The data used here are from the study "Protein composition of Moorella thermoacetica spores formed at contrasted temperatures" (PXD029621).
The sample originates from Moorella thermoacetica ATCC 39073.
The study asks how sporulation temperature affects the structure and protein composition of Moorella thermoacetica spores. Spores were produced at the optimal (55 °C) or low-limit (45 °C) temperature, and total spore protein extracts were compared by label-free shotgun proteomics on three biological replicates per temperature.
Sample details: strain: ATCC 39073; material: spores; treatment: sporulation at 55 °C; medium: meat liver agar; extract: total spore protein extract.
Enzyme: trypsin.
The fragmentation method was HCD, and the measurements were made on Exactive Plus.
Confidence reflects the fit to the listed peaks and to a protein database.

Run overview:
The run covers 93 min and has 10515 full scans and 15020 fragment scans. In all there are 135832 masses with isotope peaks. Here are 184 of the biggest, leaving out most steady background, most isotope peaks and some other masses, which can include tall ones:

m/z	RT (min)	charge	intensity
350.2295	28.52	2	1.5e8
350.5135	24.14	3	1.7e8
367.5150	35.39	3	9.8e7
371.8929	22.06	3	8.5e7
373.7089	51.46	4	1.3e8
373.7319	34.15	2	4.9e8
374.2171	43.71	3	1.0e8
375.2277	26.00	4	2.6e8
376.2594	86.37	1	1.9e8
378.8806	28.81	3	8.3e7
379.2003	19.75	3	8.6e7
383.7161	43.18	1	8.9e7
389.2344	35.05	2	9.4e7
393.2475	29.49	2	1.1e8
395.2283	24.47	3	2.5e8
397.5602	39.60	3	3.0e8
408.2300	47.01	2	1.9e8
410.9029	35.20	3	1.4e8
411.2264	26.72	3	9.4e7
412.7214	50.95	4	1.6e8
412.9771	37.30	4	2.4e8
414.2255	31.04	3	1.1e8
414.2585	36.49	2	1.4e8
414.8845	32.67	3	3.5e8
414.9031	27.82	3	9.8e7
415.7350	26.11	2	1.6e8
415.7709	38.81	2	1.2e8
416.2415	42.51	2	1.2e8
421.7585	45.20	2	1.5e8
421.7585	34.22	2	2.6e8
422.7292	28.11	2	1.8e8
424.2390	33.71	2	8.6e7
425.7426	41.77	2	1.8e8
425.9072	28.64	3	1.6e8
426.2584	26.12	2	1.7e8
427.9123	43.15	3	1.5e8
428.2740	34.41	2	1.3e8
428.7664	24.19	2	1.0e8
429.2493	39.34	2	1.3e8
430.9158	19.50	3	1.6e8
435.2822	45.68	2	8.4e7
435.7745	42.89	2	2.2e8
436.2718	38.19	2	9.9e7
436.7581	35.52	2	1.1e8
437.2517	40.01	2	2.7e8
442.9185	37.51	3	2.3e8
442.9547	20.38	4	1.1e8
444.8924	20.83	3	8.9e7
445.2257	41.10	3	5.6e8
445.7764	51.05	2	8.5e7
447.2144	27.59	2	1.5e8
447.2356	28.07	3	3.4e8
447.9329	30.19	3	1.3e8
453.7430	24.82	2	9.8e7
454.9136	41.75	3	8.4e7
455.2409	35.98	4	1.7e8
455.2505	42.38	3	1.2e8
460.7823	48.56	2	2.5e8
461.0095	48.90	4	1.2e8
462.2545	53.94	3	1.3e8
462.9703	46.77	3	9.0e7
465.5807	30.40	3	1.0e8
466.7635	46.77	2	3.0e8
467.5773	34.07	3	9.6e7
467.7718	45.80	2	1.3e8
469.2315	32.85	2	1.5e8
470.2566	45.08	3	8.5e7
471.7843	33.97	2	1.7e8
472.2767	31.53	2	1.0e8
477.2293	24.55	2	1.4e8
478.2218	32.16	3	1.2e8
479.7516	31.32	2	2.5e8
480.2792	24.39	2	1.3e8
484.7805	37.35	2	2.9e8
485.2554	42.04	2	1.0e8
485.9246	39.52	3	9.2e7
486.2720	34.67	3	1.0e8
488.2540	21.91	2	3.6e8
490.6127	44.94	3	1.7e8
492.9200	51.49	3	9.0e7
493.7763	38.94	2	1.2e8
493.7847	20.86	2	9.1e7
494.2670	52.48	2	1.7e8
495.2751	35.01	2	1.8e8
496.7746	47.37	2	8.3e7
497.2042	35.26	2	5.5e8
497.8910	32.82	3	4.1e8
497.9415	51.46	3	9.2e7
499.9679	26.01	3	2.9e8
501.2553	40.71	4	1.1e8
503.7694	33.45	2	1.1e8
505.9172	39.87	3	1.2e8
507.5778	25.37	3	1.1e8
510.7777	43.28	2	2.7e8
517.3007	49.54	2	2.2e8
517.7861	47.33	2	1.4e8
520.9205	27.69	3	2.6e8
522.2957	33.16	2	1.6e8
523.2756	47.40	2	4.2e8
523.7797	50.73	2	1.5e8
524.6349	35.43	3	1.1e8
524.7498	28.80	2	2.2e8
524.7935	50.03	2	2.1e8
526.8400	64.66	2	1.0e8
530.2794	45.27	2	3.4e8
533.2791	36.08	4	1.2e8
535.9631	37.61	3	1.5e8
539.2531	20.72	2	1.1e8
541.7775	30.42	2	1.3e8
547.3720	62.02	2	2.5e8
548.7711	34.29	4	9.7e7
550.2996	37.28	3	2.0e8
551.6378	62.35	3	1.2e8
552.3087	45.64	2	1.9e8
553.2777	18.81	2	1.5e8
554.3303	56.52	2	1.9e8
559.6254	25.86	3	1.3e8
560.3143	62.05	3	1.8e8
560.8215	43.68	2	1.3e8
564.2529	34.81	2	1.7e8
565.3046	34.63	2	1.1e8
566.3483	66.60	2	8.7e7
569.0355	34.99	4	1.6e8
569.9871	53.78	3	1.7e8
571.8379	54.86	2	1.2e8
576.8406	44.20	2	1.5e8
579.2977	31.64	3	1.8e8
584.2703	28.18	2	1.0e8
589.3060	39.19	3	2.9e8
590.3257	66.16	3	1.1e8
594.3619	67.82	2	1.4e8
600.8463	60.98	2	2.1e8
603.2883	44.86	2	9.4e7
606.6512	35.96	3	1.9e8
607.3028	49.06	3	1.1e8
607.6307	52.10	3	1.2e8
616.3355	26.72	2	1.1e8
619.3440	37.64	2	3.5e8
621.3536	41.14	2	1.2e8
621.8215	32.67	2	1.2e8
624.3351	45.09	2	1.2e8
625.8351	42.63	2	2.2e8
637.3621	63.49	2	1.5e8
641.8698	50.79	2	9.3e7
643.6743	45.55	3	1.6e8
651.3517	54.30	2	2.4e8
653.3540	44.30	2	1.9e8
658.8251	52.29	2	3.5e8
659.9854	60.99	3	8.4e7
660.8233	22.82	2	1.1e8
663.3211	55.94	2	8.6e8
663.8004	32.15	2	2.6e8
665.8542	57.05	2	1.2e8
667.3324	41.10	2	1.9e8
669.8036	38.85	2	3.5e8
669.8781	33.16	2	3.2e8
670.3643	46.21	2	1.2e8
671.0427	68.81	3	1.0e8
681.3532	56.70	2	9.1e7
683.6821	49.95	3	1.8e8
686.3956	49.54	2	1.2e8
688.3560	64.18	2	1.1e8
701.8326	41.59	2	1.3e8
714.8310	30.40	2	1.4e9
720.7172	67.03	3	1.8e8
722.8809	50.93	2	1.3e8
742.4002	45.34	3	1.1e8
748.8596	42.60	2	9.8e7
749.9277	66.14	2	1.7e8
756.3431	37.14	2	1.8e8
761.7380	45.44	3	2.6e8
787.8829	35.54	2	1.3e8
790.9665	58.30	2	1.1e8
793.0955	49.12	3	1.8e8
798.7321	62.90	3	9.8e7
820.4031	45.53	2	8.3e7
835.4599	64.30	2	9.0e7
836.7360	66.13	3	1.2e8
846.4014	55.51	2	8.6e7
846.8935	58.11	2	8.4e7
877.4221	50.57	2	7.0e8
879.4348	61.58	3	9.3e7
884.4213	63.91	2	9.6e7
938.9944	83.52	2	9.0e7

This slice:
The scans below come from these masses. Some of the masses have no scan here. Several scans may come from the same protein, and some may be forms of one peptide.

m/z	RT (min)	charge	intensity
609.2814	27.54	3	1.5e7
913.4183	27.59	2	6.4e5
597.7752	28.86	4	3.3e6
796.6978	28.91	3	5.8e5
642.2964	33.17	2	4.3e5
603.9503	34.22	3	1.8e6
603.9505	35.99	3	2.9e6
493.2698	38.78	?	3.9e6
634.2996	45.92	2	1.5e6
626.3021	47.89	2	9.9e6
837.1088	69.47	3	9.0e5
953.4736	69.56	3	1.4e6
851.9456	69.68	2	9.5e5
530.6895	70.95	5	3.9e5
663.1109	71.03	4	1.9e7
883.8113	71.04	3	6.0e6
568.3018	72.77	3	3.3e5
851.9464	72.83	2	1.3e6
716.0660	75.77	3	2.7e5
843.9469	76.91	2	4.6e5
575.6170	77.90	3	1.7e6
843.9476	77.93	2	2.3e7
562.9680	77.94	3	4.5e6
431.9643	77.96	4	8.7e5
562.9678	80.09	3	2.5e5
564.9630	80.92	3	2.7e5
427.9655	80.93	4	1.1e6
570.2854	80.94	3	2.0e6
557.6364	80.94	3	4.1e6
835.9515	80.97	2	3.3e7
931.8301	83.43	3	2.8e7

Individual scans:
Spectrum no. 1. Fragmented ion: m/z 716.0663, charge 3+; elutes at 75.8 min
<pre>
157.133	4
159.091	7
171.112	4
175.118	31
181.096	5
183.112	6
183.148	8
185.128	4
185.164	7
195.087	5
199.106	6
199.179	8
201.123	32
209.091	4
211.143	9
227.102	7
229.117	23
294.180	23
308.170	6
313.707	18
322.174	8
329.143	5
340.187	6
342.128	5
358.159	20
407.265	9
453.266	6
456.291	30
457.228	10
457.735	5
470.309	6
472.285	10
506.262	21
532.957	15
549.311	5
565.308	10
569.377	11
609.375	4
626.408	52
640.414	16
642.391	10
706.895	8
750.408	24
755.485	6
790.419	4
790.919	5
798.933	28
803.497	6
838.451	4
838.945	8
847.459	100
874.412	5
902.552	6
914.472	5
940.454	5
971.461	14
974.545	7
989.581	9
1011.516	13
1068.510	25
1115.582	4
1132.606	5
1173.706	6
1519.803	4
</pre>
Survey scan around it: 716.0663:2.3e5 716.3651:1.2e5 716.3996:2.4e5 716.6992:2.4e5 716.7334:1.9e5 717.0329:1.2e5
Likeliest peptide: EPLLPPPWTGFIGDPVVRR (0.90)
Protein: Carbon monoxide dehydrogenase/acetyl-CoA synthase subunit alpha (P27988)
Assigned peaks:
ion	m/z
imm(W)	159.091
internal-IG	171.112
y1+	175.118
internal-PL-CO	183.148
a2+	199.106
b2-H2O+	209.091
internal-PL	211.143
b2+	227.102
y5++	313.707
b3-H2O+	322.174
b3+	340.187
b4+	453.266
y10-H2O++	549.311
y5-NH3+	609.375
y5+	626.408
y13++	750.408
y14-NH3++	790.419
y14-NH3++ M+1	790.919
y14++	798.933
y15-H2O++	838.451
y15-NH3++	838.945
y15++	847.459

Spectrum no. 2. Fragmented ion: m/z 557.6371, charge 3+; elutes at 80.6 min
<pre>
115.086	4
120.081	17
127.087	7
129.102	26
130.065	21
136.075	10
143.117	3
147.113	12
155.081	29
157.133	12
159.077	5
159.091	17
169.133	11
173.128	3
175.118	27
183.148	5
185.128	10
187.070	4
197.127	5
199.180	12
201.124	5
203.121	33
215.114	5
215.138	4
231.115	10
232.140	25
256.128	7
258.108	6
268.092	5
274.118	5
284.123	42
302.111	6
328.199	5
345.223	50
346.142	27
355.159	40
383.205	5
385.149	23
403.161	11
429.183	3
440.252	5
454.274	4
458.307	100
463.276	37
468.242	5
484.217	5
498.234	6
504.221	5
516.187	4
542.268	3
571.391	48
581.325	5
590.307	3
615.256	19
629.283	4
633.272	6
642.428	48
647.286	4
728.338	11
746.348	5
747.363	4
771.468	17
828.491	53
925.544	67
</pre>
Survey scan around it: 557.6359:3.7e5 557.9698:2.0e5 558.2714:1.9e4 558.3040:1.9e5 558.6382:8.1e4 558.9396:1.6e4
Likeliest peptide: MVDWTIPGEAIILGR (0.99)
Protein: Carbon monoxide dehydrogenase/acetyl-CoA synthase subunit alpha (P27988)
Assigned peaks:
ion	m/z
internal-PG-CO	127.087
internal-PG	155.081
internal-AI-CO	157.133
internal-GE-CO	159.077
imm(W)	159.091
y1+	175.118
internal-AI	185.128
internal-GE	187.070
internal-TI-H2O	197.127
a2+	203.121
y2-NH3+	215.114
internal-TI	215.138
b2+	231.115
y2+	232.140
internal-GEA	258.108
internal-DW-CO	274.118
internal-PGE	284.123
internal-DW	302.111
y3-NH3+	328.199
y3+	345.223
b3+	346.142
internal-PGEA	355.159
internal-DWT-H2O	385.149
internal-DWT	403.161
y9-H2O++	454.274
y4+	458.307
y9++	463.276
internal-PGEAI	468.242
y5+	571.391
internal-PGEAII	581.325
b5-H2O+	615.256
b5+	633.272
y6+	642.428
b6-H2O+	728.338
b6+	746.348
y7+	771.468
y8+	828.491
y9+	925.544

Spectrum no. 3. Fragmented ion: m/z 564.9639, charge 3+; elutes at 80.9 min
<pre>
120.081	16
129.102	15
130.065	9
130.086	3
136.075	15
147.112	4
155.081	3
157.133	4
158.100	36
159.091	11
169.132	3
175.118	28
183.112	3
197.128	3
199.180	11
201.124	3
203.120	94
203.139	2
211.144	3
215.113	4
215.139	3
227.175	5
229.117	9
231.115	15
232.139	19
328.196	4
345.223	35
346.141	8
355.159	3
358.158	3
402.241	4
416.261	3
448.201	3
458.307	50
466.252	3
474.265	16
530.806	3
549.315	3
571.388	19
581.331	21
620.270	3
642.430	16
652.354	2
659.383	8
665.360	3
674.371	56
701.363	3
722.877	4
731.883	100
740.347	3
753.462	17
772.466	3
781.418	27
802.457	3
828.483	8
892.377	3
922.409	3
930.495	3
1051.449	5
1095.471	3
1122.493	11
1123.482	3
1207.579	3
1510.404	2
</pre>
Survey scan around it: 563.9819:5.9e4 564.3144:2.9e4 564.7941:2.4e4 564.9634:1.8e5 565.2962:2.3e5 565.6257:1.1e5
Likeliest peptide: no confident match

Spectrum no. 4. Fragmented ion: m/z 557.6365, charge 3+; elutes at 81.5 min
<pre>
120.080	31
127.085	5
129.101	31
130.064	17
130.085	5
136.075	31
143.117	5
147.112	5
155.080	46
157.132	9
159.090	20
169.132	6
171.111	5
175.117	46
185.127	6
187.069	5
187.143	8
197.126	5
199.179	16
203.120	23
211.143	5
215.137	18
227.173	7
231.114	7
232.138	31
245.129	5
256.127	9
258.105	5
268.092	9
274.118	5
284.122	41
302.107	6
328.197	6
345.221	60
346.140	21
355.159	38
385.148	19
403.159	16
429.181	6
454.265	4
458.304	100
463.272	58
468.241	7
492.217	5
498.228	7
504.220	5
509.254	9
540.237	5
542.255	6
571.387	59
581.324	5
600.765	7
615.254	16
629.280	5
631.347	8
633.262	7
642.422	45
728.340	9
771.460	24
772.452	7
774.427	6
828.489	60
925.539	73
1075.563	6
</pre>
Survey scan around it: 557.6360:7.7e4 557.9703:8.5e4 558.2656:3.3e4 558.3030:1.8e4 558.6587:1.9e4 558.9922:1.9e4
The same precursor as scan 2. Recurring here: that scan's y3+, y4+, y5+, y6+, y7+, y8+, y9+ and y9++.
Likeliest peptide: MVDWTIPGEAIILGR (0.99)
Protein: Carbon monoxide dehydrogenase/acetyl-CoA synthase subunit alpha (P27988)
Assigned peaks:
ion	m/z
internal-PG-CO	127.085
internal-LG-CO	143.117
internal-PG	155.080
internal-AI-CO	157.132
imm(W)	159.090
internal-LG	171.111
y1+	175.117
internal-AI	185.127
internal-GE	187.069
internal-TI-CO	187.143
internal-TI-H2O	197.126
internal-II-CO	199.179
a2+	203.120
internal-IP	211.143
internal-TI	215.137
internal-II	227.173
b2+	231.114
y2+	232.138
internal-GEA	258.105
internal-PGE	284.122
y3-NH3+	328.197
y3+	345.221
b3+	346.140
internal-PGEA	355.159
internal-DWT-H2O	385.148
internal-DWT	403.159
y9-H2O++	454.265
y4+	458.304
y9++	463.272
internal-PGEAI	468.241
y5+	571.387
internal-PGEAII	581.324
b5-H2O+	615.254
b5+	633.262
y6+	642.422
b6-H2O+	728.340
y7+	771.460
y8+	828.489
y9+	925.539

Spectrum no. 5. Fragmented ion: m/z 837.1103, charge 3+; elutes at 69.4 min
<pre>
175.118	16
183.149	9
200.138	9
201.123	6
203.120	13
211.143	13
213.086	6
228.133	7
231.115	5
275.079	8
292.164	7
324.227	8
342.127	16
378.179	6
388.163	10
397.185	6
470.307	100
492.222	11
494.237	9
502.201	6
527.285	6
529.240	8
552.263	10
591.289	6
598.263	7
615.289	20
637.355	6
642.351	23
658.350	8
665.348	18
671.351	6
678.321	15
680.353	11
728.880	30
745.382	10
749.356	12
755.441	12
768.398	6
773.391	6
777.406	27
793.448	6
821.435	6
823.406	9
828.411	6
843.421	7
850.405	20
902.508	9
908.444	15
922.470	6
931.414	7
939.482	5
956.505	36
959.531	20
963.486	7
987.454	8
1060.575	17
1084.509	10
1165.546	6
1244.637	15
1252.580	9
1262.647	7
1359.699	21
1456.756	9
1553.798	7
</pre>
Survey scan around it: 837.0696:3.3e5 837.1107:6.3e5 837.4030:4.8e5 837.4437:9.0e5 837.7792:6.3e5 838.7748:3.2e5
Likeliest peptide: YKPDEPLLPPPW(ox)TGFIGDPVVR (0.90)
Protein: Carbon monoxide dehydrogenase/acetyl-CoA synthase subunit alpha (P27988)
Assigned peaks:
ion	m/z
y1+	175.118
internal-PL-CO	183.149
internal-PL	211.143
internal-PD	213.086
b2+	292.164
internal-PLL	324.227
internal-PDE	342.127
internal-PPW(ox)	397.185
y4+	470.307
internal-PPPW(ox)	494.237
b9++	527.285
internal-PDEPL	552.263
y6+	642.351
internal-PDEPLL	665.348
y12-H2O++	671.351
y12++	680.353
y13++	728.880
y7+	755.441
y14-H2O++	768.398
y14++	777.406
b7+	843.421
y8+	902.508
b8-NH3+	939.482
b8+	956.505
y9+	959.531
y10+	1060.575
y11-H2O+	1244.637
y11+	1262.647
y12+	1359.699
y13+	1456.756
y14+	1553.798

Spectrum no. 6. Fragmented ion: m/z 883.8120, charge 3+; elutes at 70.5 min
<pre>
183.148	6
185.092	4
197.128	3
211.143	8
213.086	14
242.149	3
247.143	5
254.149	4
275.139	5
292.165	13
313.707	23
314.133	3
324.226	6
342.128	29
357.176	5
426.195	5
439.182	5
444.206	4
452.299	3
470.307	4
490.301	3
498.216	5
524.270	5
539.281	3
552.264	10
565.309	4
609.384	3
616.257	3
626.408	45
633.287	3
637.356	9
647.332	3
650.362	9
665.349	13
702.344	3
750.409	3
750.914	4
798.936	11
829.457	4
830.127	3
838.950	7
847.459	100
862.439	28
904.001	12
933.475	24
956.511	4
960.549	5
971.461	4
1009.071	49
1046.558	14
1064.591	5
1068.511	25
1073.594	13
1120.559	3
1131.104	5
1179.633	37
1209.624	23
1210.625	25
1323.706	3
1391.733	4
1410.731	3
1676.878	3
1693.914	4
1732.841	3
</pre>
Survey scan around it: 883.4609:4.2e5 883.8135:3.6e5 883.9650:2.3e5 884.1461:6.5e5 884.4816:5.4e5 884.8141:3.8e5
Relative to scan 1, this peptide measures about 503.24 Da heavier. Recurring here: scan 1's y5+, y5++, y13++, y14++ and y15++. Moved by the same mass: scan 1's b4+ to 956.511 (b8+ here).
Likeliest peptide: YKPDEPLLPPPWTGFIGDPVVRR (0.90)
Protein: Carbon monoxide dehydrogenase/acetyl-CoA synthase subunit alpha (P27988)
Assigned peaks:
ion	m/z
internal-PL-CO	183.148
internal-PD-CO	185.092
internal-PV	197.128
internal-PL	211.143
internal-PD	213.086
b2-NH3+	275.139
b2+	292.165
y5++	313.707
internal-PLL	324.226
internal-PDE	342.128
internal-PDEP	439.182
internal-PVVR	452.299
internal-PDEPL	552.264
y5-NH3+	609.384
b5-NH3+	616.257
y5+	626.408
b5+	633.287
internal-PDEPLL	665.349
y13++	750.409
y13++ M+1	750.914
y14++	798.936
y22+++	829.457
y15-NH3++	838.950
y15++	847.459
y16++	904.001
b8+	956.511
y17++	960.549
y18++	1009.071
y19-H2O++	1064.591
y19++	1073.594
y20++	1131.104
y21++	1179.633
y15-NH3+	1676.878
y15+	1693.914
Likely interfering peptide: AGIDSIYLAPDFASAVR/2 at m/z 883.46, with b3+ 242.149, b4+ 357.176, b5+ 444.206, y6+ 650.362, y8+ 862.439, y9+ 933.475, y10+ 1046.558, y11+ 1209.624

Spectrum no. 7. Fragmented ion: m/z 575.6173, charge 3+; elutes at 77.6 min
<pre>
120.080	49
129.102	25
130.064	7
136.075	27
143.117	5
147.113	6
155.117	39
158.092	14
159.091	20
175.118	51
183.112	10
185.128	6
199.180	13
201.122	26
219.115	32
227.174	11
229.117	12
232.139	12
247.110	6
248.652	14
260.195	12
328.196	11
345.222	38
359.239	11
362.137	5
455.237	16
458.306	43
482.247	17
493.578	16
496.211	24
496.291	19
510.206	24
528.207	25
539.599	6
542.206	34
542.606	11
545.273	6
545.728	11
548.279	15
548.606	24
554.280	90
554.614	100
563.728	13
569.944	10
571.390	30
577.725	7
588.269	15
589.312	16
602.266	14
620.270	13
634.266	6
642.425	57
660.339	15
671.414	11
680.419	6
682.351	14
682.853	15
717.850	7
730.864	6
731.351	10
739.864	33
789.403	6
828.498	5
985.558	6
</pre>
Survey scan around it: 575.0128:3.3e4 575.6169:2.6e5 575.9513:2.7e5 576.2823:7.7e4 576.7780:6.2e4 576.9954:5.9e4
Relative to scan 2, the neutral mass is about 53.94 Da heavier. Shared peaks include that scan's y1+, y2+, y3+, y4+, y5+ and y6+.
Likeliest peptide: M(ox)VDWTIPGEAIILGR plus a calcium ion in place of two protons (+37.947 Da), site not determined (0.90)
Protein: Carbon monoxide dehydrogenase/acetyl-CoA synthase subunit alpha (P27988)
Assigned peaks:
ion	m/z
y1-NH3+	158.092
imm(W)	159.091
y1+	175.118
b2-CH4SO+	183.112
a2+	219.115
y2+	232.139
b2+	247.110
y3-NH3+	328.196
y3+	345.222
b3+	362.137
y12+++	455.237
y4+	458.306
y9++	482.247
y13+++	493.578
precursor-CH4SO+++	554.280
precursor-CH4SO+++ M+1	554.614
y5+	571.390
y11++	589.312
y6+	642.425
y12++	682.351
y12++ M+1	682.853
y13-H2O++	730.864
y13-NH3++	731.351
y13++	739.864
y14++	789.403

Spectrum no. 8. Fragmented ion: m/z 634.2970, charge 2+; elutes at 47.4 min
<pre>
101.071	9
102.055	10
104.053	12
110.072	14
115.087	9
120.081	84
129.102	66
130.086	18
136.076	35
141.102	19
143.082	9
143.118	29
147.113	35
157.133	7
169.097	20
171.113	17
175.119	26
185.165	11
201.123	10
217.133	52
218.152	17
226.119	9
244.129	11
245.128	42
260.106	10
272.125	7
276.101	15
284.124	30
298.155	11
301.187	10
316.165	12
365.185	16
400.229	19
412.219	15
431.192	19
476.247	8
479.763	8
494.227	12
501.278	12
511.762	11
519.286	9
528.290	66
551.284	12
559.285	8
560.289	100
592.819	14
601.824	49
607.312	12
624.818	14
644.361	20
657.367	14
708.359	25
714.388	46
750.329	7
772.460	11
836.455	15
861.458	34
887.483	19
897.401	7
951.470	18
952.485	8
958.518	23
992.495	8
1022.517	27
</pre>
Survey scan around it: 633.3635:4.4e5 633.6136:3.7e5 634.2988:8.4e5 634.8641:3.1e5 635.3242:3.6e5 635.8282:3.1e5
Likeliest peptide: AGM(ox)MFGGVTPGAR (0.90) or AGMM(ox)FGGVTPGAR (0.10)
The fragments leave the site open.
Protein: Carbon monoxide dehydrogenase/acetyl-CoA synthase subunit alpha (P27988)
Assigned peaks (best match):
ion	m/z
a2+	101.071
imm(M)	104.053
imm(F)	120.081
y1+	175.119
internal-PGA	226.119
b3+	276.101
y4+	400.229
y5+	501.278
y7+	657.367
y8+	714.388
y9+	861.458
y10+	992.495

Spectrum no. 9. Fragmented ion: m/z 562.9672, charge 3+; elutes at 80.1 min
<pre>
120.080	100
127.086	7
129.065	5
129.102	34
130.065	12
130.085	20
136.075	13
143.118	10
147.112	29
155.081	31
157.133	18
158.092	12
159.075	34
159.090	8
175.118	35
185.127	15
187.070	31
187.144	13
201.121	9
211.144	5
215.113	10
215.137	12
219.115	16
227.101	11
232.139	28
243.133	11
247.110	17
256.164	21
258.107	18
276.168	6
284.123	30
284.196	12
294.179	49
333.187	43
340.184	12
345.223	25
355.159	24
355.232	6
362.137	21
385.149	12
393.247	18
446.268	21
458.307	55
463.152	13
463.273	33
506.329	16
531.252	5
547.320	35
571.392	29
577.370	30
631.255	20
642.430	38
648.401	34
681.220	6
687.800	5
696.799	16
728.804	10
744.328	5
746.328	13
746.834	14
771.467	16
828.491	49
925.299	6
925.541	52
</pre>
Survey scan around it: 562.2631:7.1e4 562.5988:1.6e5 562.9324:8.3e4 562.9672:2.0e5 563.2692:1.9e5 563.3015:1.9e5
Relative to scan 2, this peptide measures about 15.99 Da heavier. Shared peaks include that scan's y3+, y4+, y5+, y6+, y7+, y8+, y9+ and y9++. Shifted by that mass: scan 2's b2+ to 247.110, b3+ to 362.137.
Likeliest peptide: M(ox)VDWTIPGEAIILGR (0.99)
Protein: Carbon monoxide dehydrogenase/acetyl-CoA synthase subunit alpha (P27988)
Assigned peaks:
ion	m/z
y1-NH3+	158.092
imm(W)	159.090
y1+	175.118
y2-NH3+	215.113
a2+	219.115
y2+	232.139
b2+	247.110
internal-GEA	258.107
internal-PGE	284.123
internal-ILG	284.196
y3+	345.223
internal-PGEA	355.159
b3+	362.137
y4+	458.307
y9++	463.273
y5+	571.392
b5-H2O+	631.255
y6+	642.430
b6-H2O+	744.328
y7+	771.467
y8+	828.491
y9+	925.541

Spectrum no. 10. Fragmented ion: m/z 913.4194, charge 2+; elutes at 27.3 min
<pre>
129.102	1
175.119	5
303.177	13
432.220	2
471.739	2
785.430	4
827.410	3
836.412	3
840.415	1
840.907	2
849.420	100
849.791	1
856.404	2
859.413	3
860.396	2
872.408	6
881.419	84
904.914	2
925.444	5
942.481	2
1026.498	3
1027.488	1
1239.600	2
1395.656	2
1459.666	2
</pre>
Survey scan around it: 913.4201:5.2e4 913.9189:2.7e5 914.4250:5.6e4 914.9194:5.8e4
Likeliest peptide: AGM(ox)M(ox)FGGVTPGAREEQR (0.90)
Protein: Carbon monoxide dehydrogenase/acetyl-CoA synthase subunit alpha (P27988)
Assigned peaks:
ion	m/z
y1+	175.119
y2+	303.177
y3+	432.220
y8++	471.739
y7-H2O+	827.410
precursor-CH4SO++	881.419
precursor-NH3++	904.914
y8-NH3+	925.444
y8+	942.481
y9-NH3+	1026.498
y12-NH3+	1239.600
b15-CH4SO+	1459.666

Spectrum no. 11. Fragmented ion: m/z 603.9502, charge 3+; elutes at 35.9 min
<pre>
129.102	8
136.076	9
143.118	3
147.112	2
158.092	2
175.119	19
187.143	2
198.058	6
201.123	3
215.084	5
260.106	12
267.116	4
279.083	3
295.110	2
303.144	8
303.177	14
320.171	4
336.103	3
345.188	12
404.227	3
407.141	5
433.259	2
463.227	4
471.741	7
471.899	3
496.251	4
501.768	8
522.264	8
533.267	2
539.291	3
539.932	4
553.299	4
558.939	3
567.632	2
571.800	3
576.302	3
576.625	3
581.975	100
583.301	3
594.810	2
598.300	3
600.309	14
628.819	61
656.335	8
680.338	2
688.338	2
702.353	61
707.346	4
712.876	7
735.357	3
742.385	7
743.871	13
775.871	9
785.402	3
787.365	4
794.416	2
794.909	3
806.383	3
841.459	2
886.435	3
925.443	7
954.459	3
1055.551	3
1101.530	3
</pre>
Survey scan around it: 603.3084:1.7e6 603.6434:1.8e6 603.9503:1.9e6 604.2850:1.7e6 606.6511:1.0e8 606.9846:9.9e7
Compared with scan 10, this peptide measures about 16.00 Da lighter. Recurring here: that scan's y1+, y2+ and y8++.
Likeliest peptide: AGMM(ox)FGGVTPGAREEQR (0.99)
Protein: Carbon monoxide dehydrogenase/acetyl-CoA synthase subunit alpha (P27988)
Assigned peaks:
ion	m/z
y1-NH3+	158.092
y1+	175.119
internal-VT	201.123
b3+	260.106
internal-M(ox)F-CO	267.116
internal-MM(ox)	279.083
internal-M(ox)F	295.110
y2+	303.177
internal-GMM(ox)	336.103
b4+	407.141
y8-NH3++	463.227
y8++	471.741
y9++	522.264
y10++	571.800
y11++	600.309
y12++	628.819
y13++	702.353
y14-CH4SO++	743.871
y14++	775.871
y8-NH3+	925.443

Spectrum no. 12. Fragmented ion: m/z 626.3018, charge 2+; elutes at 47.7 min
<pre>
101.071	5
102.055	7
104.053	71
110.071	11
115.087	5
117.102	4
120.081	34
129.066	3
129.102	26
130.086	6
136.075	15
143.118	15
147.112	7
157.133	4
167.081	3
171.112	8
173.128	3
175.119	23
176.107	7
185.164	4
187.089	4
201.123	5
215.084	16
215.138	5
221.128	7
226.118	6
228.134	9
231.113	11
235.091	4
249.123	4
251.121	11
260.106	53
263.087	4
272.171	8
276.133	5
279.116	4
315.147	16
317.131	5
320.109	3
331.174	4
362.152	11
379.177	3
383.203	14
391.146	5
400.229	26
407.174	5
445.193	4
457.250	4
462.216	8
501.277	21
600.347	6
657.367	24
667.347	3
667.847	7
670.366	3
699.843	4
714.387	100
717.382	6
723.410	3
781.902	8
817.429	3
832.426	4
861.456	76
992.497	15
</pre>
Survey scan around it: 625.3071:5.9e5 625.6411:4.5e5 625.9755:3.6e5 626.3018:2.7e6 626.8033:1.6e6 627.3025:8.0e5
Compared with scan 8, this peptide measures about 15.99 Da lighter. The peaks in common include scan 8's y1+, y4+, y5+, y7+, y8+, y9+ and y10+. Shifted by that mass: scan 8's b3+ to 260.106.
Likeliest peptide: AGMMFGGVTPGAR (0.99)
Protein: Carbon monoxide dehydrogenase/acetyl-CoA synthase subunit alpha (P27988)
Assigned peaks:
ion	m/z
a2+	101.071
imm(M)	104.053
imm(F)	120.081
b2+	129.066
internal-VT-CO	173.128
y1+	175.119
internal-VT	201.123
internal-PGA	226.118
internal-MM-CO	235.091
internal-MF-CO	251.121
b3+	260.106
internal-MM	263.087
internal-MF	279.116
internal-GMM	320.109
y4-NH3+	383.203
b4+	391.146
y4+	400.229
y5+	501.277
y6+	600.347
y7+	657.367
y8+	714.387
y9+	861.456
y10+	992.497

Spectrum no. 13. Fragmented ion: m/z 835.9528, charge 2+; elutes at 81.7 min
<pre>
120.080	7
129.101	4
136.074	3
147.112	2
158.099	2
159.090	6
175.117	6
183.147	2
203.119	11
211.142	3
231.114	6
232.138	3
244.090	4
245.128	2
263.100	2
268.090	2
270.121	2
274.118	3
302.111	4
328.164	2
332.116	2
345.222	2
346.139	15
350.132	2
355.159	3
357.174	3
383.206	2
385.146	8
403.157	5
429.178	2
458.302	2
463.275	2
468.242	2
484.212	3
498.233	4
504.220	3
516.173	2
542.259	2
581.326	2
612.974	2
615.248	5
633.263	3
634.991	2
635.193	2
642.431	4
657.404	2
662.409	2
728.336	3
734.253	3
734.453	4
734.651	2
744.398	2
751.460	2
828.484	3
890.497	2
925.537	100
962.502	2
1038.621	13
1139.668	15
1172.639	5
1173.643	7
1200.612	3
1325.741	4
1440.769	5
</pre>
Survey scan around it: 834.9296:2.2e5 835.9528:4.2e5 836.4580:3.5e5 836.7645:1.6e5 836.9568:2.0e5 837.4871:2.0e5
Same neutral mass as scan 2, in a different charge state. Recurring here: that scan's b5+, y1+, y2+, y3+, y4+, y8+, y9+ and y9++.
Likeliest peptide: MVDWTIPGEAIILGR (0.99)
Protein: Carbon monoxide dehydrogenase/acetyl-CoA synthase subunit alpha (P27988)
Assigned peaks:
ion	m/z
imm(W)	159.090
y1+	175.117
internal-IP-CO	183.147
a2+	203.119
internal-IP	211.142
b2+	231.114
y2+	232.138
internal-DW-CO	274.118
internal-DW	302.111
y3+	345.222
b3+	346.139
internal-PGEA	355.159
internal-DWT-H2O	385.146
internal-DWT	403.157
y4+	458.302
y9++	463.275
internal-PGEAI	468.242
internal-PGEAII	581.326
b5-H2O+	615.248
b5+	633.263
b6-H2O+	728.336
y8+	828.484
y9+	925.537
y10+	1038.621
y11+	1139.668
y12+	1325.741
y13+	1440.769

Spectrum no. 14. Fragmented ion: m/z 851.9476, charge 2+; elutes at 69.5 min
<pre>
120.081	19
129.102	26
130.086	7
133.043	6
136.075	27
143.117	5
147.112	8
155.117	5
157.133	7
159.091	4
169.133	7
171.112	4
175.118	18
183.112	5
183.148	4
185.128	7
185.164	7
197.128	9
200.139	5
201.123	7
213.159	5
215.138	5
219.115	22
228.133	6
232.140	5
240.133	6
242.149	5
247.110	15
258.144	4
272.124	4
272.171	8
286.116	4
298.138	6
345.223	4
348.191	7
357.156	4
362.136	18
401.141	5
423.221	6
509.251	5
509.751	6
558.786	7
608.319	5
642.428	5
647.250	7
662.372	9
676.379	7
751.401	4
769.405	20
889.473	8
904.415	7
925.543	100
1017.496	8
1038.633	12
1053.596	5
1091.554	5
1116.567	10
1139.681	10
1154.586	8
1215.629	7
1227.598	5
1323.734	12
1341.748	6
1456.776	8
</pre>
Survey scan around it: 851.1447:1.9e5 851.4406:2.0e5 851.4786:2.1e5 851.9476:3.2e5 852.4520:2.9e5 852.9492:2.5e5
Against scan 9, the neutral mass is about 16.00 Da heavier. Recurring here: scan 9's b2+, b3+, y1+, y2+, y3+, y6+ and y9+.
Likeliest peptide: M(ox)VDW(ox)TIPGEAIILGR (0.90)
Protein: Carbon monoxide dehydrogenase/acetyl-CoA synthase subunit alpha (P27988)
Assigned peaks:
ion	m/z
internal-LG-CO	143.117
internal-AI-CO	157.133
imm(W)	159.091
internal-LG	171.112
y1+	175.118
b2-CH4SO+	183.112
internal-AI	185.128
internal-TI-H2O	197.128
internal-TI	215.138
a2+	219.115
y2+	232.140
b2+	247.110
b3-CH4SO+	298.138
y3+	345.223
b3+	362.136
y6+	642.428
b5-H2O+	647.250
y12-H2O++	662.372
y9+	925.543
y10+	1038.633
y11+	1139.681
y12-H2O+	1323.734
y12+	1341.748
y13+	1456.776

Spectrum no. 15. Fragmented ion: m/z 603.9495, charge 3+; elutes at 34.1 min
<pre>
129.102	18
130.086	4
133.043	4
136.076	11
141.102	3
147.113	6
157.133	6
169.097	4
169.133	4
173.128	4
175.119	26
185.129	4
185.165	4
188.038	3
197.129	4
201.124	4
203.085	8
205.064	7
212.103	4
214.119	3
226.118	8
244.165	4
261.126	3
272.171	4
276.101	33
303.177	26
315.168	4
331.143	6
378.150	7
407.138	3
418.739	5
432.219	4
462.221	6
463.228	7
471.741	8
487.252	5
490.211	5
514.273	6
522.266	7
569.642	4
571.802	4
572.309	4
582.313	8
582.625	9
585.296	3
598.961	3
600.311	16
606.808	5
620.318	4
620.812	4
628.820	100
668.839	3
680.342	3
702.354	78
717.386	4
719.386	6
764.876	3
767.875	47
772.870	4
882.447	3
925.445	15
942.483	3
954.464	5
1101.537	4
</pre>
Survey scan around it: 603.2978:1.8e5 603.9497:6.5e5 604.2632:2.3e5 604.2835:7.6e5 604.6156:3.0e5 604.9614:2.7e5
The same precursor as scan 11, but 2 min earlier. A modification may sit on another residue here, which would move the fragments between the two sites. The peaks in common include that scan's y1+, y2+, y8++, y9++, y10++, y11++, y12++ and y13++.
Likeliest peptide: AGM(ox)MFGGVTPGAREEQR (0.99)
Protein: Carbon monoxide dehydrogenase/acetyl-CoA synthase subunit alpha (P27988)
Assigned peaks:
ion	m/z
internal-VT-CO	173.128
y1+	175.119
internal-VT	201.124
internal-GM(ox)	205.064
b3-CH4SO+	212.103
internal-GGV	214.119
internal-PGA	226.118
b3+	276.101
y2+	303.177
internal-GGVT	315.168
b4+	407.138
y3+	432.219
y8-NH3++	463.228
y8++	471.741
b5-CH4SO+	490.211
y9++	522.266
y10++	571.802
y10++ M+1	572.309
y11++	600.311
y12++	628.820
y13++	702.354
y14++	767.875
y8-NH3+	925.445
y8+	942.483

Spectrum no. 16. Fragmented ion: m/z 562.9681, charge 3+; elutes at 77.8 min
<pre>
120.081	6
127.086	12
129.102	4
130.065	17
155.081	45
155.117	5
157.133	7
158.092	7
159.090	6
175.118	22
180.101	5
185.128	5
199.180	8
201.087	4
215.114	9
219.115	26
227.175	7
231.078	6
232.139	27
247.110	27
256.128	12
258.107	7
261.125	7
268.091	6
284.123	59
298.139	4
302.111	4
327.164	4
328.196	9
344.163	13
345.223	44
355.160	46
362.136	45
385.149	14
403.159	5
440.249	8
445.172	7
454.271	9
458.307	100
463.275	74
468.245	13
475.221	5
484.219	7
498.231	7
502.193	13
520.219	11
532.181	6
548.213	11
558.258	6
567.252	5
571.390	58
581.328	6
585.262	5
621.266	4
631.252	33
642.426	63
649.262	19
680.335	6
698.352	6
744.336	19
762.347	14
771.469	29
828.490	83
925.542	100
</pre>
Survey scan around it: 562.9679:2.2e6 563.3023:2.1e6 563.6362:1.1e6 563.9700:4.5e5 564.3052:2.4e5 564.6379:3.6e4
Same precursor as scan 9, but 2 min earlier. The peaks in common include scan 9's y3+, y4+, y5+, y6+, y7+, y8+, y9+ and y9++.
Likeliest peptide: M(ox)VDWTIPGEAIILGR (0.99)
Protein: Carbon monoxide dehydrogenase/acetyl-CoA synthase subunit alpha (P27988)
Assigned peaks:
ion	m/z
internal-PG-CO	127.086
internal-PG	155.081
internal-AI-CO	157.133
y1-NH3+	158.092
imm(W)	159.090
y1+	175.118
internal-AI	185.128
internal-II-CO	199.180
internal-EA	201.087
y2-NH3+	215.114
a2+	219.115
internal-II	227.175
y2+	232.139
b2+	247.110
internal-GEA	258.107
internal-PGE	284.123
b3-CH4SO+	298.139
internal-DW	302.111
y3-NH3+	328.196
y3+	345.223
internal-PGEA	355.160
b3+	362.136
internal-DWT-H2O	385.149
internal-DWT	403.159
y9-H2O++	454.271
y4+	458.307
y9++	463.275
internal-PGEAI	468.245
b4-CH4SO+	484.219
a4+	520.219
b4+	548.213
y5+	571.390
internal-PGEAII	581.328
b5-CH4SO+	585.262
a5+	621.266
b5-H2O+	631.252
y6+	642.426
b5+	649.262
b6-CH4SO+	698.352
b6-H2O+	744.336
b6+	762.347
y7+	771.469
y8+	828.490
y9+	925.542

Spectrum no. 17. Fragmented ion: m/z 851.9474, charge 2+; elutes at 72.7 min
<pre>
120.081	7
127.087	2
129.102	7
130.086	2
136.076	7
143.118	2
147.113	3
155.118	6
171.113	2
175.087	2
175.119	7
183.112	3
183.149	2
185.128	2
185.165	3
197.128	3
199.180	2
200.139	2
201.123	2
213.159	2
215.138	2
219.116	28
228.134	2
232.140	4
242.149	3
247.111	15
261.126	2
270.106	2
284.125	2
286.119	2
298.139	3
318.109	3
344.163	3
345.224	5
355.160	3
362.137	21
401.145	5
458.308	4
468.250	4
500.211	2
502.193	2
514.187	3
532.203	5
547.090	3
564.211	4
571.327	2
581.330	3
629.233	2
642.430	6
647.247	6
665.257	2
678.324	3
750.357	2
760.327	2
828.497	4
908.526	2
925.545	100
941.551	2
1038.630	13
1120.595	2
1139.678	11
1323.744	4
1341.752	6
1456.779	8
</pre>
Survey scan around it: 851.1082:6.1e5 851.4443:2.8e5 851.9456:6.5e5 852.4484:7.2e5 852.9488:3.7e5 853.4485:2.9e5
The same precursor as scan 14, but 3 min later. Recurring here: scan 14's y2+, y3+, y6+, y9+, y10+, y11+, y12+ and y13+.
Likeliest peptide: M(ox)VDW(ox)TIPGEAIILGR (0.90)
Protein: Carbon monoxide dehydrogenase/acetyl-CoA synthase subunit alpha (P27988)
Assigned peaks:
ion	m/z
internal-LG-CO	143.118
internal-LG	171.113
y1+	175.119
b2-CH4SO+	183.112
internal-AI	185.128
internal-TI-H2O	197.128
internal-TI	215.138
a2+	219.116
y2+	232.140
b2+	247.111
internal-PGE	284.125
b3-CH4SO+	298.139
internal-DW(ox)	318.109
y3+	345.224
internal-PGEA	355.160
b3+	362.137
y4+	458.308
b4-CH4SO+	500.211
b4+	564.211
internal-PGEAII	581.330
y6+	642.430
b5-H2O+	647.247
b5+	665.257
b6-H2O+	760.327
y8+	828.497
y9-NH3+	908.526
y9+	925.545
y10+	1038.630
y11+	1139.678
y12-H2O+	1323.744
y12+	1341.752
y13+	1456.779

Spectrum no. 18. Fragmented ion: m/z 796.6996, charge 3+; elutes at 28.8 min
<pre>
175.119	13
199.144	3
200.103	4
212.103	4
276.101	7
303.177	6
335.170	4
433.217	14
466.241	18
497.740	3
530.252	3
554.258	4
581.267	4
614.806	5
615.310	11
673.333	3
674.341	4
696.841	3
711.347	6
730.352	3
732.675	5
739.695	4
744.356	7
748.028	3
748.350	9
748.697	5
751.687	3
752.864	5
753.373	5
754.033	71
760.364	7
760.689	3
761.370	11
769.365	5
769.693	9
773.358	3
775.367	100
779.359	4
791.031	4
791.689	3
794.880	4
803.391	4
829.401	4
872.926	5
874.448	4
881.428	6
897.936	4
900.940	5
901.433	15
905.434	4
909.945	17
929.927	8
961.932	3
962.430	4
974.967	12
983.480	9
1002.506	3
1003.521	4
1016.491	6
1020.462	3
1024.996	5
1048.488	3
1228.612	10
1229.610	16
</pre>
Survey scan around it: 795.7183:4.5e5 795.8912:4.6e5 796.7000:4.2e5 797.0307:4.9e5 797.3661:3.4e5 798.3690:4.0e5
Against scan 10, the neutral mass is about 562.25 Da heavier. The peaks in common include that scan's y1+ and y2+. Moved by the same mass, divided by the ion's charge: scan 10's y8++ to 752.864 (y12++ here).
Likeliest peptide: AGM(ox)M(ox)FGGVTPGAREEQRDYQR (0.99)
Protein: Carbon monoxide dehydrogenase/acetyl-CoA synthase subunit alpha (P27988)
Assigned peaks:
ion	m/z
y1+	175.119
b3-CH4SO+	212.103
b3+	276.101
y2+	303.177
y6++	433.217
y3+	466.241
y7++	497.740
y4+	581.267
y12-NH3++	744.356
y12++	752.864
precursor-CH4SO+++	775.367
precursor-NH3+++	791.031
y13-NH3++	794.880
y13++	803.391
y15-NH3++	872.926
y15++	881.428
y16-H2O++	900.940
y16-NH3++	901.433
y16++	909.945
b18++	961.932
b18++ M+1	962.430
y17-NH3++	974.967
y17++	983.480
y18-NH3++	1048.488

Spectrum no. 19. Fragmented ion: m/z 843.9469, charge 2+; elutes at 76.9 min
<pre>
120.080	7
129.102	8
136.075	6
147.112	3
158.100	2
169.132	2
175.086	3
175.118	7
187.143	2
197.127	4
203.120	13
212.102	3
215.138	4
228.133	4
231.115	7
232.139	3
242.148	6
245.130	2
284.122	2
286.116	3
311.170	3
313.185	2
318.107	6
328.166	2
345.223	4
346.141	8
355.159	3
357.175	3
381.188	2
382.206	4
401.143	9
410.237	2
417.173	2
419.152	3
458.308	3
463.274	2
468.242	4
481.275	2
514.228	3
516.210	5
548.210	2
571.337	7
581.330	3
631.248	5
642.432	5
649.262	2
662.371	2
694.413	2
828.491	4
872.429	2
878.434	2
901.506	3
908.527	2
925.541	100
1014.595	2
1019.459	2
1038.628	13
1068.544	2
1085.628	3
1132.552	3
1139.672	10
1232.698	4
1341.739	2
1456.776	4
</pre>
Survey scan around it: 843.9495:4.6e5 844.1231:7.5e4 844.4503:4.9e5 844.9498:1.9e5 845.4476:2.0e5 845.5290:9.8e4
The same neutral mass as scan 9, in a different charge state, but 3 min earlier. A modification may sit on another residue here, which would move the fragments between the two sites. The peaks in common include scan 9's y1+, y2+, y3+, y4+, y6+, y8+, y9+ and y9++.
Likeliest peptide: MVDW(ox)TIPGEAIILGR (0.99)
Protein: Carbon monoxide dehydrogenase/acetyl-CoA synthase subunit alpha (P27988)
Assigned peaks:
ion	m/z
y1+	175.118
internal-TI-CO	187.143
internal-TI-H2O	197.127
a2+	203.120
internal-TI	215.138
b2+	231.115
y2+	232.139
internal-PGE	284.122
internal-DW(ox)	318.107
y3+	345.223
b3+	346.141
internal-PGEA	355.159
internal-DW(ox)T-H2O	401.143
internal-VDW(ox)	417.173
internal-DW(ox)T	419.152
y4+	458.308
y9++	463.274
internal-PGEAI	468.242
b4+	548.210
internal-PGEAII	581.330
b5-H2O+	631.248
y6+	642.432
b5+	649.262
y12-H2O++	662.371
y8+	828.491
y9-NH3+	908.527
y9+	925.541
y10+	1038.628
y11+	1139.672
y12+	1341.739
y13+	1456.776

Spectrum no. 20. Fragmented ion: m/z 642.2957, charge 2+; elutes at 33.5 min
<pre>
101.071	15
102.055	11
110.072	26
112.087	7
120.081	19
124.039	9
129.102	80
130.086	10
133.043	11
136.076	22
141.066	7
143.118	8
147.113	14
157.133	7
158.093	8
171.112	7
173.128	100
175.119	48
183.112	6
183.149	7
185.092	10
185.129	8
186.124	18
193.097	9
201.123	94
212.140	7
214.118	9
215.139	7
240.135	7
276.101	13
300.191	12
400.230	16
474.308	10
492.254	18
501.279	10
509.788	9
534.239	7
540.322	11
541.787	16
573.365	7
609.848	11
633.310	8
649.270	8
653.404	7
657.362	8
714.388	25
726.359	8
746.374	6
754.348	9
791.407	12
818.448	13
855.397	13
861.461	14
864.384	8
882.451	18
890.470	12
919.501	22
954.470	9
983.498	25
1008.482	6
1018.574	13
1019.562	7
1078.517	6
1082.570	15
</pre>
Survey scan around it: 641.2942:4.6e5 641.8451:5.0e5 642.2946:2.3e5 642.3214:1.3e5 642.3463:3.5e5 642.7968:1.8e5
Against scan 8, the neutral mass is about 16.00 Da heavier. Recurring here: scan 8's b3+, y1+, y4+, y5+, y7+, y8+ and y9+. Moved by the same mass: that scan's y10+ to 1008.482.
Likeliest peptide: AGM(ox)M(ox)FGGVTPGAR (0.99)
Protein: Carbon monoxide dehydrogenase/acetyl-CoA synthase subunit alpha (P27988)
Assigned peaks:
ion	m/z
a2+	101.071
imm(R-NH3)	112.087
imm(F)	120.081
y1-NH3+	158.093
y1+	175.119
b3+	276.101
y4+	400.230
y5+	501.279
y7+	657.362
y8+	714.388
y9+	861.461
y10+	1008.482
Likely interfering peptide: TVVTGVEM(ox)FRK/2 at m/z 641.84, with y1+ 147.113, b2+ 201.123, b3+ 300.191, y5+ 726.359, y7+ 882.451, y8+ 983.498, y9+ 1082.570

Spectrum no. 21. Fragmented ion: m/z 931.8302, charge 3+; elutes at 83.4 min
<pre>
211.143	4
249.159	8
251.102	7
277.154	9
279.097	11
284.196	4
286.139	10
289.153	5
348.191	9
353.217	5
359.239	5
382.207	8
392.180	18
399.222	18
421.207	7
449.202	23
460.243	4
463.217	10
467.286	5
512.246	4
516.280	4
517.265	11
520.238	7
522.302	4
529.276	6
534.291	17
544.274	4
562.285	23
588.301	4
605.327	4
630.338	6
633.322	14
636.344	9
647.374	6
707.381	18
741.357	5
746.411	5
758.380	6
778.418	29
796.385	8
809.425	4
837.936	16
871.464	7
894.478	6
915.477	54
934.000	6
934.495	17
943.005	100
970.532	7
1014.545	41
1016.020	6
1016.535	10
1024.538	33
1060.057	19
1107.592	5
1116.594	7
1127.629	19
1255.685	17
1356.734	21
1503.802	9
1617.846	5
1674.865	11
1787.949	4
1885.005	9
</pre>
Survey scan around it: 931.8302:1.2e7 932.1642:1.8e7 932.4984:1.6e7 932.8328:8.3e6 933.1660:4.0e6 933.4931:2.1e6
Likeliest peptide: LGIDYIAYPLGNFTQIVHAANYALR (0.99)
Protein: Carbon monoxide dehydrogenase/acetyl-CoA synthase subunit alpha (P27988)
Assigned peaks:
ion	m/z
internal-PL	211.143
internal-YI-CO	249.159
internal-DY-CO	251.102
internal-YI	277.154
internal-DY	279.097
b3+	284.196
internal-GID	286.139
internal-YIA	348.191
y3+	359.239
internal-PLGN	382.207
internal-IDY	392.180
b4+	399.222
internal-GIDY	449.202
internal-DYIA	463.217
y4+	522.302
internal-PLGNF	529.276
a5+	534.291
b5-H2O+	544.274
b5+	562.285
y5+	636.344
y6+	707.381
b7+	746.411
y7+	778.418
y14++	809.425
y15++	837.936
y16++	894.478
y8+	915.477
y17-H2O++	934.000
y17-NH3++	934.495
y17++	943.005
y9+	1014.545
y18-NH3++	1016.020
y18++	1024.538
y19++	1060.057
y20-H2O++	1107.592
y20++	1116.594
y10+	1127.629
y11+	1255.685
y12+	1356.734
y13+	1503.802
y14+	1617.846
y15+	1674.865
y16+	1787.949
y17+	1885.005

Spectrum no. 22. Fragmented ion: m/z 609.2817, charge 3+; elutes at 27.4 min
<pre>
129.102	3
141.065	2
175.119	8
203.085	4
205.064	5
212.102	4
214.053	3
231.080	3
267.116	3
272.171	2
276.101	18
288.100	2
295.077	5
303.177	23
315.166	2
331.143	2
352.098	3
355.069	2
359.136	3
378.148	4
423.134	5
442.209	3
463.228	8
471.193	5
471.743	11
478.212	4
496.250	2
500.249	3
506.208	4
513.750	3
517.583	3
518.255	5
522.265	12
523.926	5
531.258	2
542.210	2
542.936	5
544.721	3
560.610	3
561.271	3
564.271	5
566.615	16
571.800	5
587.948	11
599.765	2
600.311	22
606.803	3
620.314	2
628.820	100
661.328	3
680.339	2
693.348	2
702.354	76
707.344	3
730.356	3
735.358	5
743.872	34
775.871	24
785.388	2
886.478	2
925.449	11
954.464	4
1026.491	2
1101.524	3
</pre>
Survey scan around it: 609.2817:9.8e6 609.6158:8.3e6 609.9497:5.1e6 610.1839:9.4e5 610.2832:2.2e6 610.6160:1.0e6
Same neutral mass as scan 10, in a different charge state and at about the same time. Shared peaks include that scan's y1+, y2+ and y8++.
Likeliest peptide: AGM(ox)M(ox)FGGVTPGAREEQR (0.99)
Protein: Carbon monoxide dehydrogenase/acetyl-CoA synthase subunit alpha (P27988)
Assigned peaks:
ion	m/z
y1+	175.119
internal-GM(ox)	205.064
b3-CH4SO+	212.102
b3+	276.101
internal-M(ox)M(ox)	295.077
y2+	303.177
internal-GGVT	315.166
internal-GM(ox)M(ox)	352.098
b4-CH4SO+	359.136
b4+	423.134
y8-NH3++	463.228
y8++	471.743
b5-CH4SO+	506.208
y9-NH3++	513.750
y14+++	517.583
y9++	522.265
y10++	571.800
precursor-CH4SO+++	587.948
y11++	600.311
y12++	628.820
y13-H2O++	693.348
y13++	702.354
y14-CH4SO++	743.872
y14++	775.871
y8-NH3+	925.449
y9-NH3+	1026.491

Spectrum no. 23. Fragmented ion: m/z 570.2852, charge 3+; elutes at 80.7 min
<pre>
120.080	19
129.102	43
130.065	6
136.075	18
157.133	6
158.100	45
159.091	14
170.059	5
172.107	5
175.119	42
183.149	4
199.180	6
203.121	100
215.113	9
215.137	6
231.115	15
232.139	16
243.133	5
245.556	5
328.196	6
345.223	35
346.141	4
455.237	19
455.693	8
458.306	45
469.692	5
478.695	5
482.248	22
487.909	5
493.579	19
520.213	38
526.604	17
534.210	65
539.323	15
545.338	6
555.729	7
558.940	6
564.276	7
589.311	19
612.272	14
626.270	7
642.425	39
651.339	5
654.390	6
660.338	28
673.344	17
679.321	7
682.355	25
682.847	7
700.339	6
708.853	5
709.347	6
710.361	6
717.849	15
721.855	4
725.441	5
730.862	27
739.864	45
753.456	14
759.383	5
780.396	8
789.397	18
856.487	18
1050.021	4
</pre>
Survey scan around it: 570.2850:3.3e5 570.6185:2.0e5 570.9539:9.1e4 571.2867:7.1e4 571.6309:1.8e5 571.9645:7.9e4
Against scan 7, this peptide measures about 16.00 Da lighter. Recurring here: scan 7's y6+, y9++, y11++, y12++, y12+++, y13++, y13+++ and y14++. Moved by the same mass: scan 7's b2+ to 231.115, b3+ to 346.141.
Likeliest peptide: MVDWTIPGEAIILGR + a calcium ion in place of two protons (+37.947 Da) (site open) (0.90)
Protein: Carbon monoxide dehydrogenase/acetyl-CoA synthase subunit alpha (P27988)
Assigned peaks:
ion	m/z
imm(W)	159.091
y1+	175.119
a2+	203.121
y2-NH3+	215.113
internal-TI	215.137
b2+	231.115
y2+	232.139
y3-NH3+	328.196
y3+	345.223
b3+	346.141
y12+++	455.237
y4+	458.306
y9++	482.248
y13+++	493.579
y14+++	526.604
precursor-H2O+++	564.276
y11++	589.311
y6+	642.425
y12-H2O++	673.344
y12++	682.355
y13-H2O++	730.862
y13++	739.864
y14-H2O++	780.396
y14++	789.397

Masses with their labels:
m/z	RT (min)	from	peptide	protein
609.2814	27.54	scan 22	AGM(ox)M(ox)FGGVTPGAREEQR	Carbon monoxide dehydrogenase/acetyl-CoA synthase subunit alpha (P27988)
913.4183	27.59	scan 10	AGM(ox)M(ox)FGGVTPGAREEQR	Carbon monoxide dehydrogenase/acetyl-CoA synthase subunit alpha (P27988)
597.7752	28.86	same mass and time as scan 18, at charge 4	AGM(ox)M(ox)FGGVTPGAREEQRDYQR	Carbon monoxide dehydrogenase/acetyl-CoA synthase subunit alpha (P27988)
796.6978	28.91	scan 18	AGM(ox)M(ox)FGGVTPGAREEQRDYQR	Carbon monoxide dehydrogenase/acetyl-CoA synthase subunit alpha (P27988)
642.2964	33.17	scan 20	AGM(ox)M(ox)FGGVTPGAR	Carbon monoxide dehydrogenase/acetyl-CoA synthase subunit alpha (P27988)
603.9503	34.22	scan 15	AGM(ox)MFGGVTPGAREEQR	Carbon monoxide dehydrogenase/acetyl-CoA synthase subunit alpha (P27988)
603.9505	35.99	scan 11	AGMM(ox)FGGVTPGAREEQR	Carbon monoxide dehydrogenase/acetyl-CoA synthase subunit alpha (P27988)
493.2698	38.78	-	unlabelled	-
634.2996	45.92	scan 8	AGM(ox)MFGGVTPGAR (site uncertain)	Carbon monoxide dehydrogenase/acetyl-CoA synthase subunit alpha (P27988)
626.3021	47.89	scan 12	AGMMFGGVTPGAR	Carbon monoxide dehydrogenase/acetyl-CoA synthase subunit alpha (P27988)
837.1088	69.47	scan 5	YKPDEPLLPPPW(ox)TGFIGDPVVR	Carbon monoxide dehydrogenase/acetyl-CoA synthase subunit alpha (P27988)
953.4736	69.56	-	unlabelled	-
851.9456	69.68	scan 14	M(ox)VDW(ox)TIPGEAIILGR	Carbon monoxide dehydrogenase/acetyl-CoA synthase subunit alpha (P27988)
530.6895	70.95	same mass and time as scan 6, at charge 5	YKPDEPLLPPPWTGFIGDPVVRR	Carbon monoxide dehydrogenase/acetyl-CoA synthase subunit alpha (P27988)
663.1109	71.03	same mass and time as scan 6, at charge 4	YKPDEPLLPPPWTGFIGDPVVRR	Carbon monoxide dehydrogenase/acetyl-CoA synthase subunit alpha (P27988)
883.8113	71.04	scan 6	YKPDEPLLPPPWTGFIGDPVVRR	Carbon monoxide dehydrogenase/acetyl-CoA synthase subunit alpha (P27988)
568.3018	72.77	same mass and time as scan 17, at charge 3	M(ox)VDW(ox)TIPGEAIILGR	Carbon monoxide dehydrogenase/acetyl-CoA synthase subunit alpha (P27988)
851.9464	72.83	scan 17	M(ox)VDW(ox)TIPGEAIILGR	Carbon monoxide dehydrogenase/acetyl-CoA synthase subunit alpha (P27988)
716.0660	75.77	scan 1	EPLLPPPWTGFIGDPVVRR	Carbon monoxide dehydrogenase/acetyl-CoA synthase subunit alpha (P27988)
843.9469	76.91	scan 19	MVDW(ox)TIPGEAIILGR	Carbon monoxide dehydrogenase/acetyl-CoA synthase subunit alpha (P27988)
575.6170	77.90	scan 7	M(ox)VDWTIPGEAIILGR with a calcium ion in place of two protons (+37.947 Da); the site is not settled	Carbon monoxide dehydrogenase/acetyl-CoA synthase subunit alpha (P27988)
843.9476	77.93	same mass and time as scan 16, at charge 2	M(ox)VDWTIPGEAIILGR	Carbon monoxide dehydrogenase/acetyl-CoA synthase subunit alpha (P27988)
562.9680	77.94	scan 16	M(ox)VDWTIPGEAIILGR	Carbon monoxide dehydrogenase/acetyl-CoA synthase subunit alpha (P27988)
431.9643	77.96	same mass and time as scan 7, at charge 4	M(ox)VDWTIPGEAIILGR + a calcium ion in place of two protons (+37.947 Da) (site open)	Carbon monoxide dehydrogenase/acetyl-CoA synthase subunit alpha (P27988)
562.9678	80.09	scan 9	M(ox)VDWTIPGEAIILGR	Carbon monoxide dehydrogenase/acetyl-CoA synthase subunit alpha (P27988)
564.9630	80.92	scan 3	unlabelled	-
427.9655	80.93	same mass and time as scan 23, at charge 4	MVDWTIPGEAIILGR and a calcium ion in place of two protons (+37.947 Da), position not fixed by the fragments	Carbon monoxide dehydrogenase/acetyl-CoA synthase subunit alpha (P27988)
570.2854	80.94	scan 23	MVDWTIPGEAIILGR + a calcium ion in place of two protons (+37.947 Da) (site open)	Carbon monoxide dehydrogenase/acetyl-CoA synthase subunit alpha (P27988)
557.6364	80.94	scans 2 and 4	MVDWTIPGEAIILGR	Carbon monoxide dehydrogenase/acetyl-CoA synthase subunit alpha (P27988)
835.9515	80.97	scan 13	MVDWTIPGEAIILGR	Carbon monoxide dehydrogenase/acetyl-CoA synthase subunit alpha (P27988)
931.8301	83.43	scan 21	LGIDYIAYPLGNFTQIVHAANYALR	Carbon monoxide dehydrogenase/acetyl-CoA synthase subunit alpha (P27988)

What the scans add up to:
- Scans 1, 2, 4, 5, 6, 7, 8, 9, 10, 11, 12, 13, 14, 15, 16, 17, 18, 19, 20, 21, 22 and 23: 8 peptides of Carbon monoxide dehydrogenase/acetyl-CoA synthase subunit alpha (P27988). These scans cover residues 121-143, 148-162 and 200-245 of its 729 residues.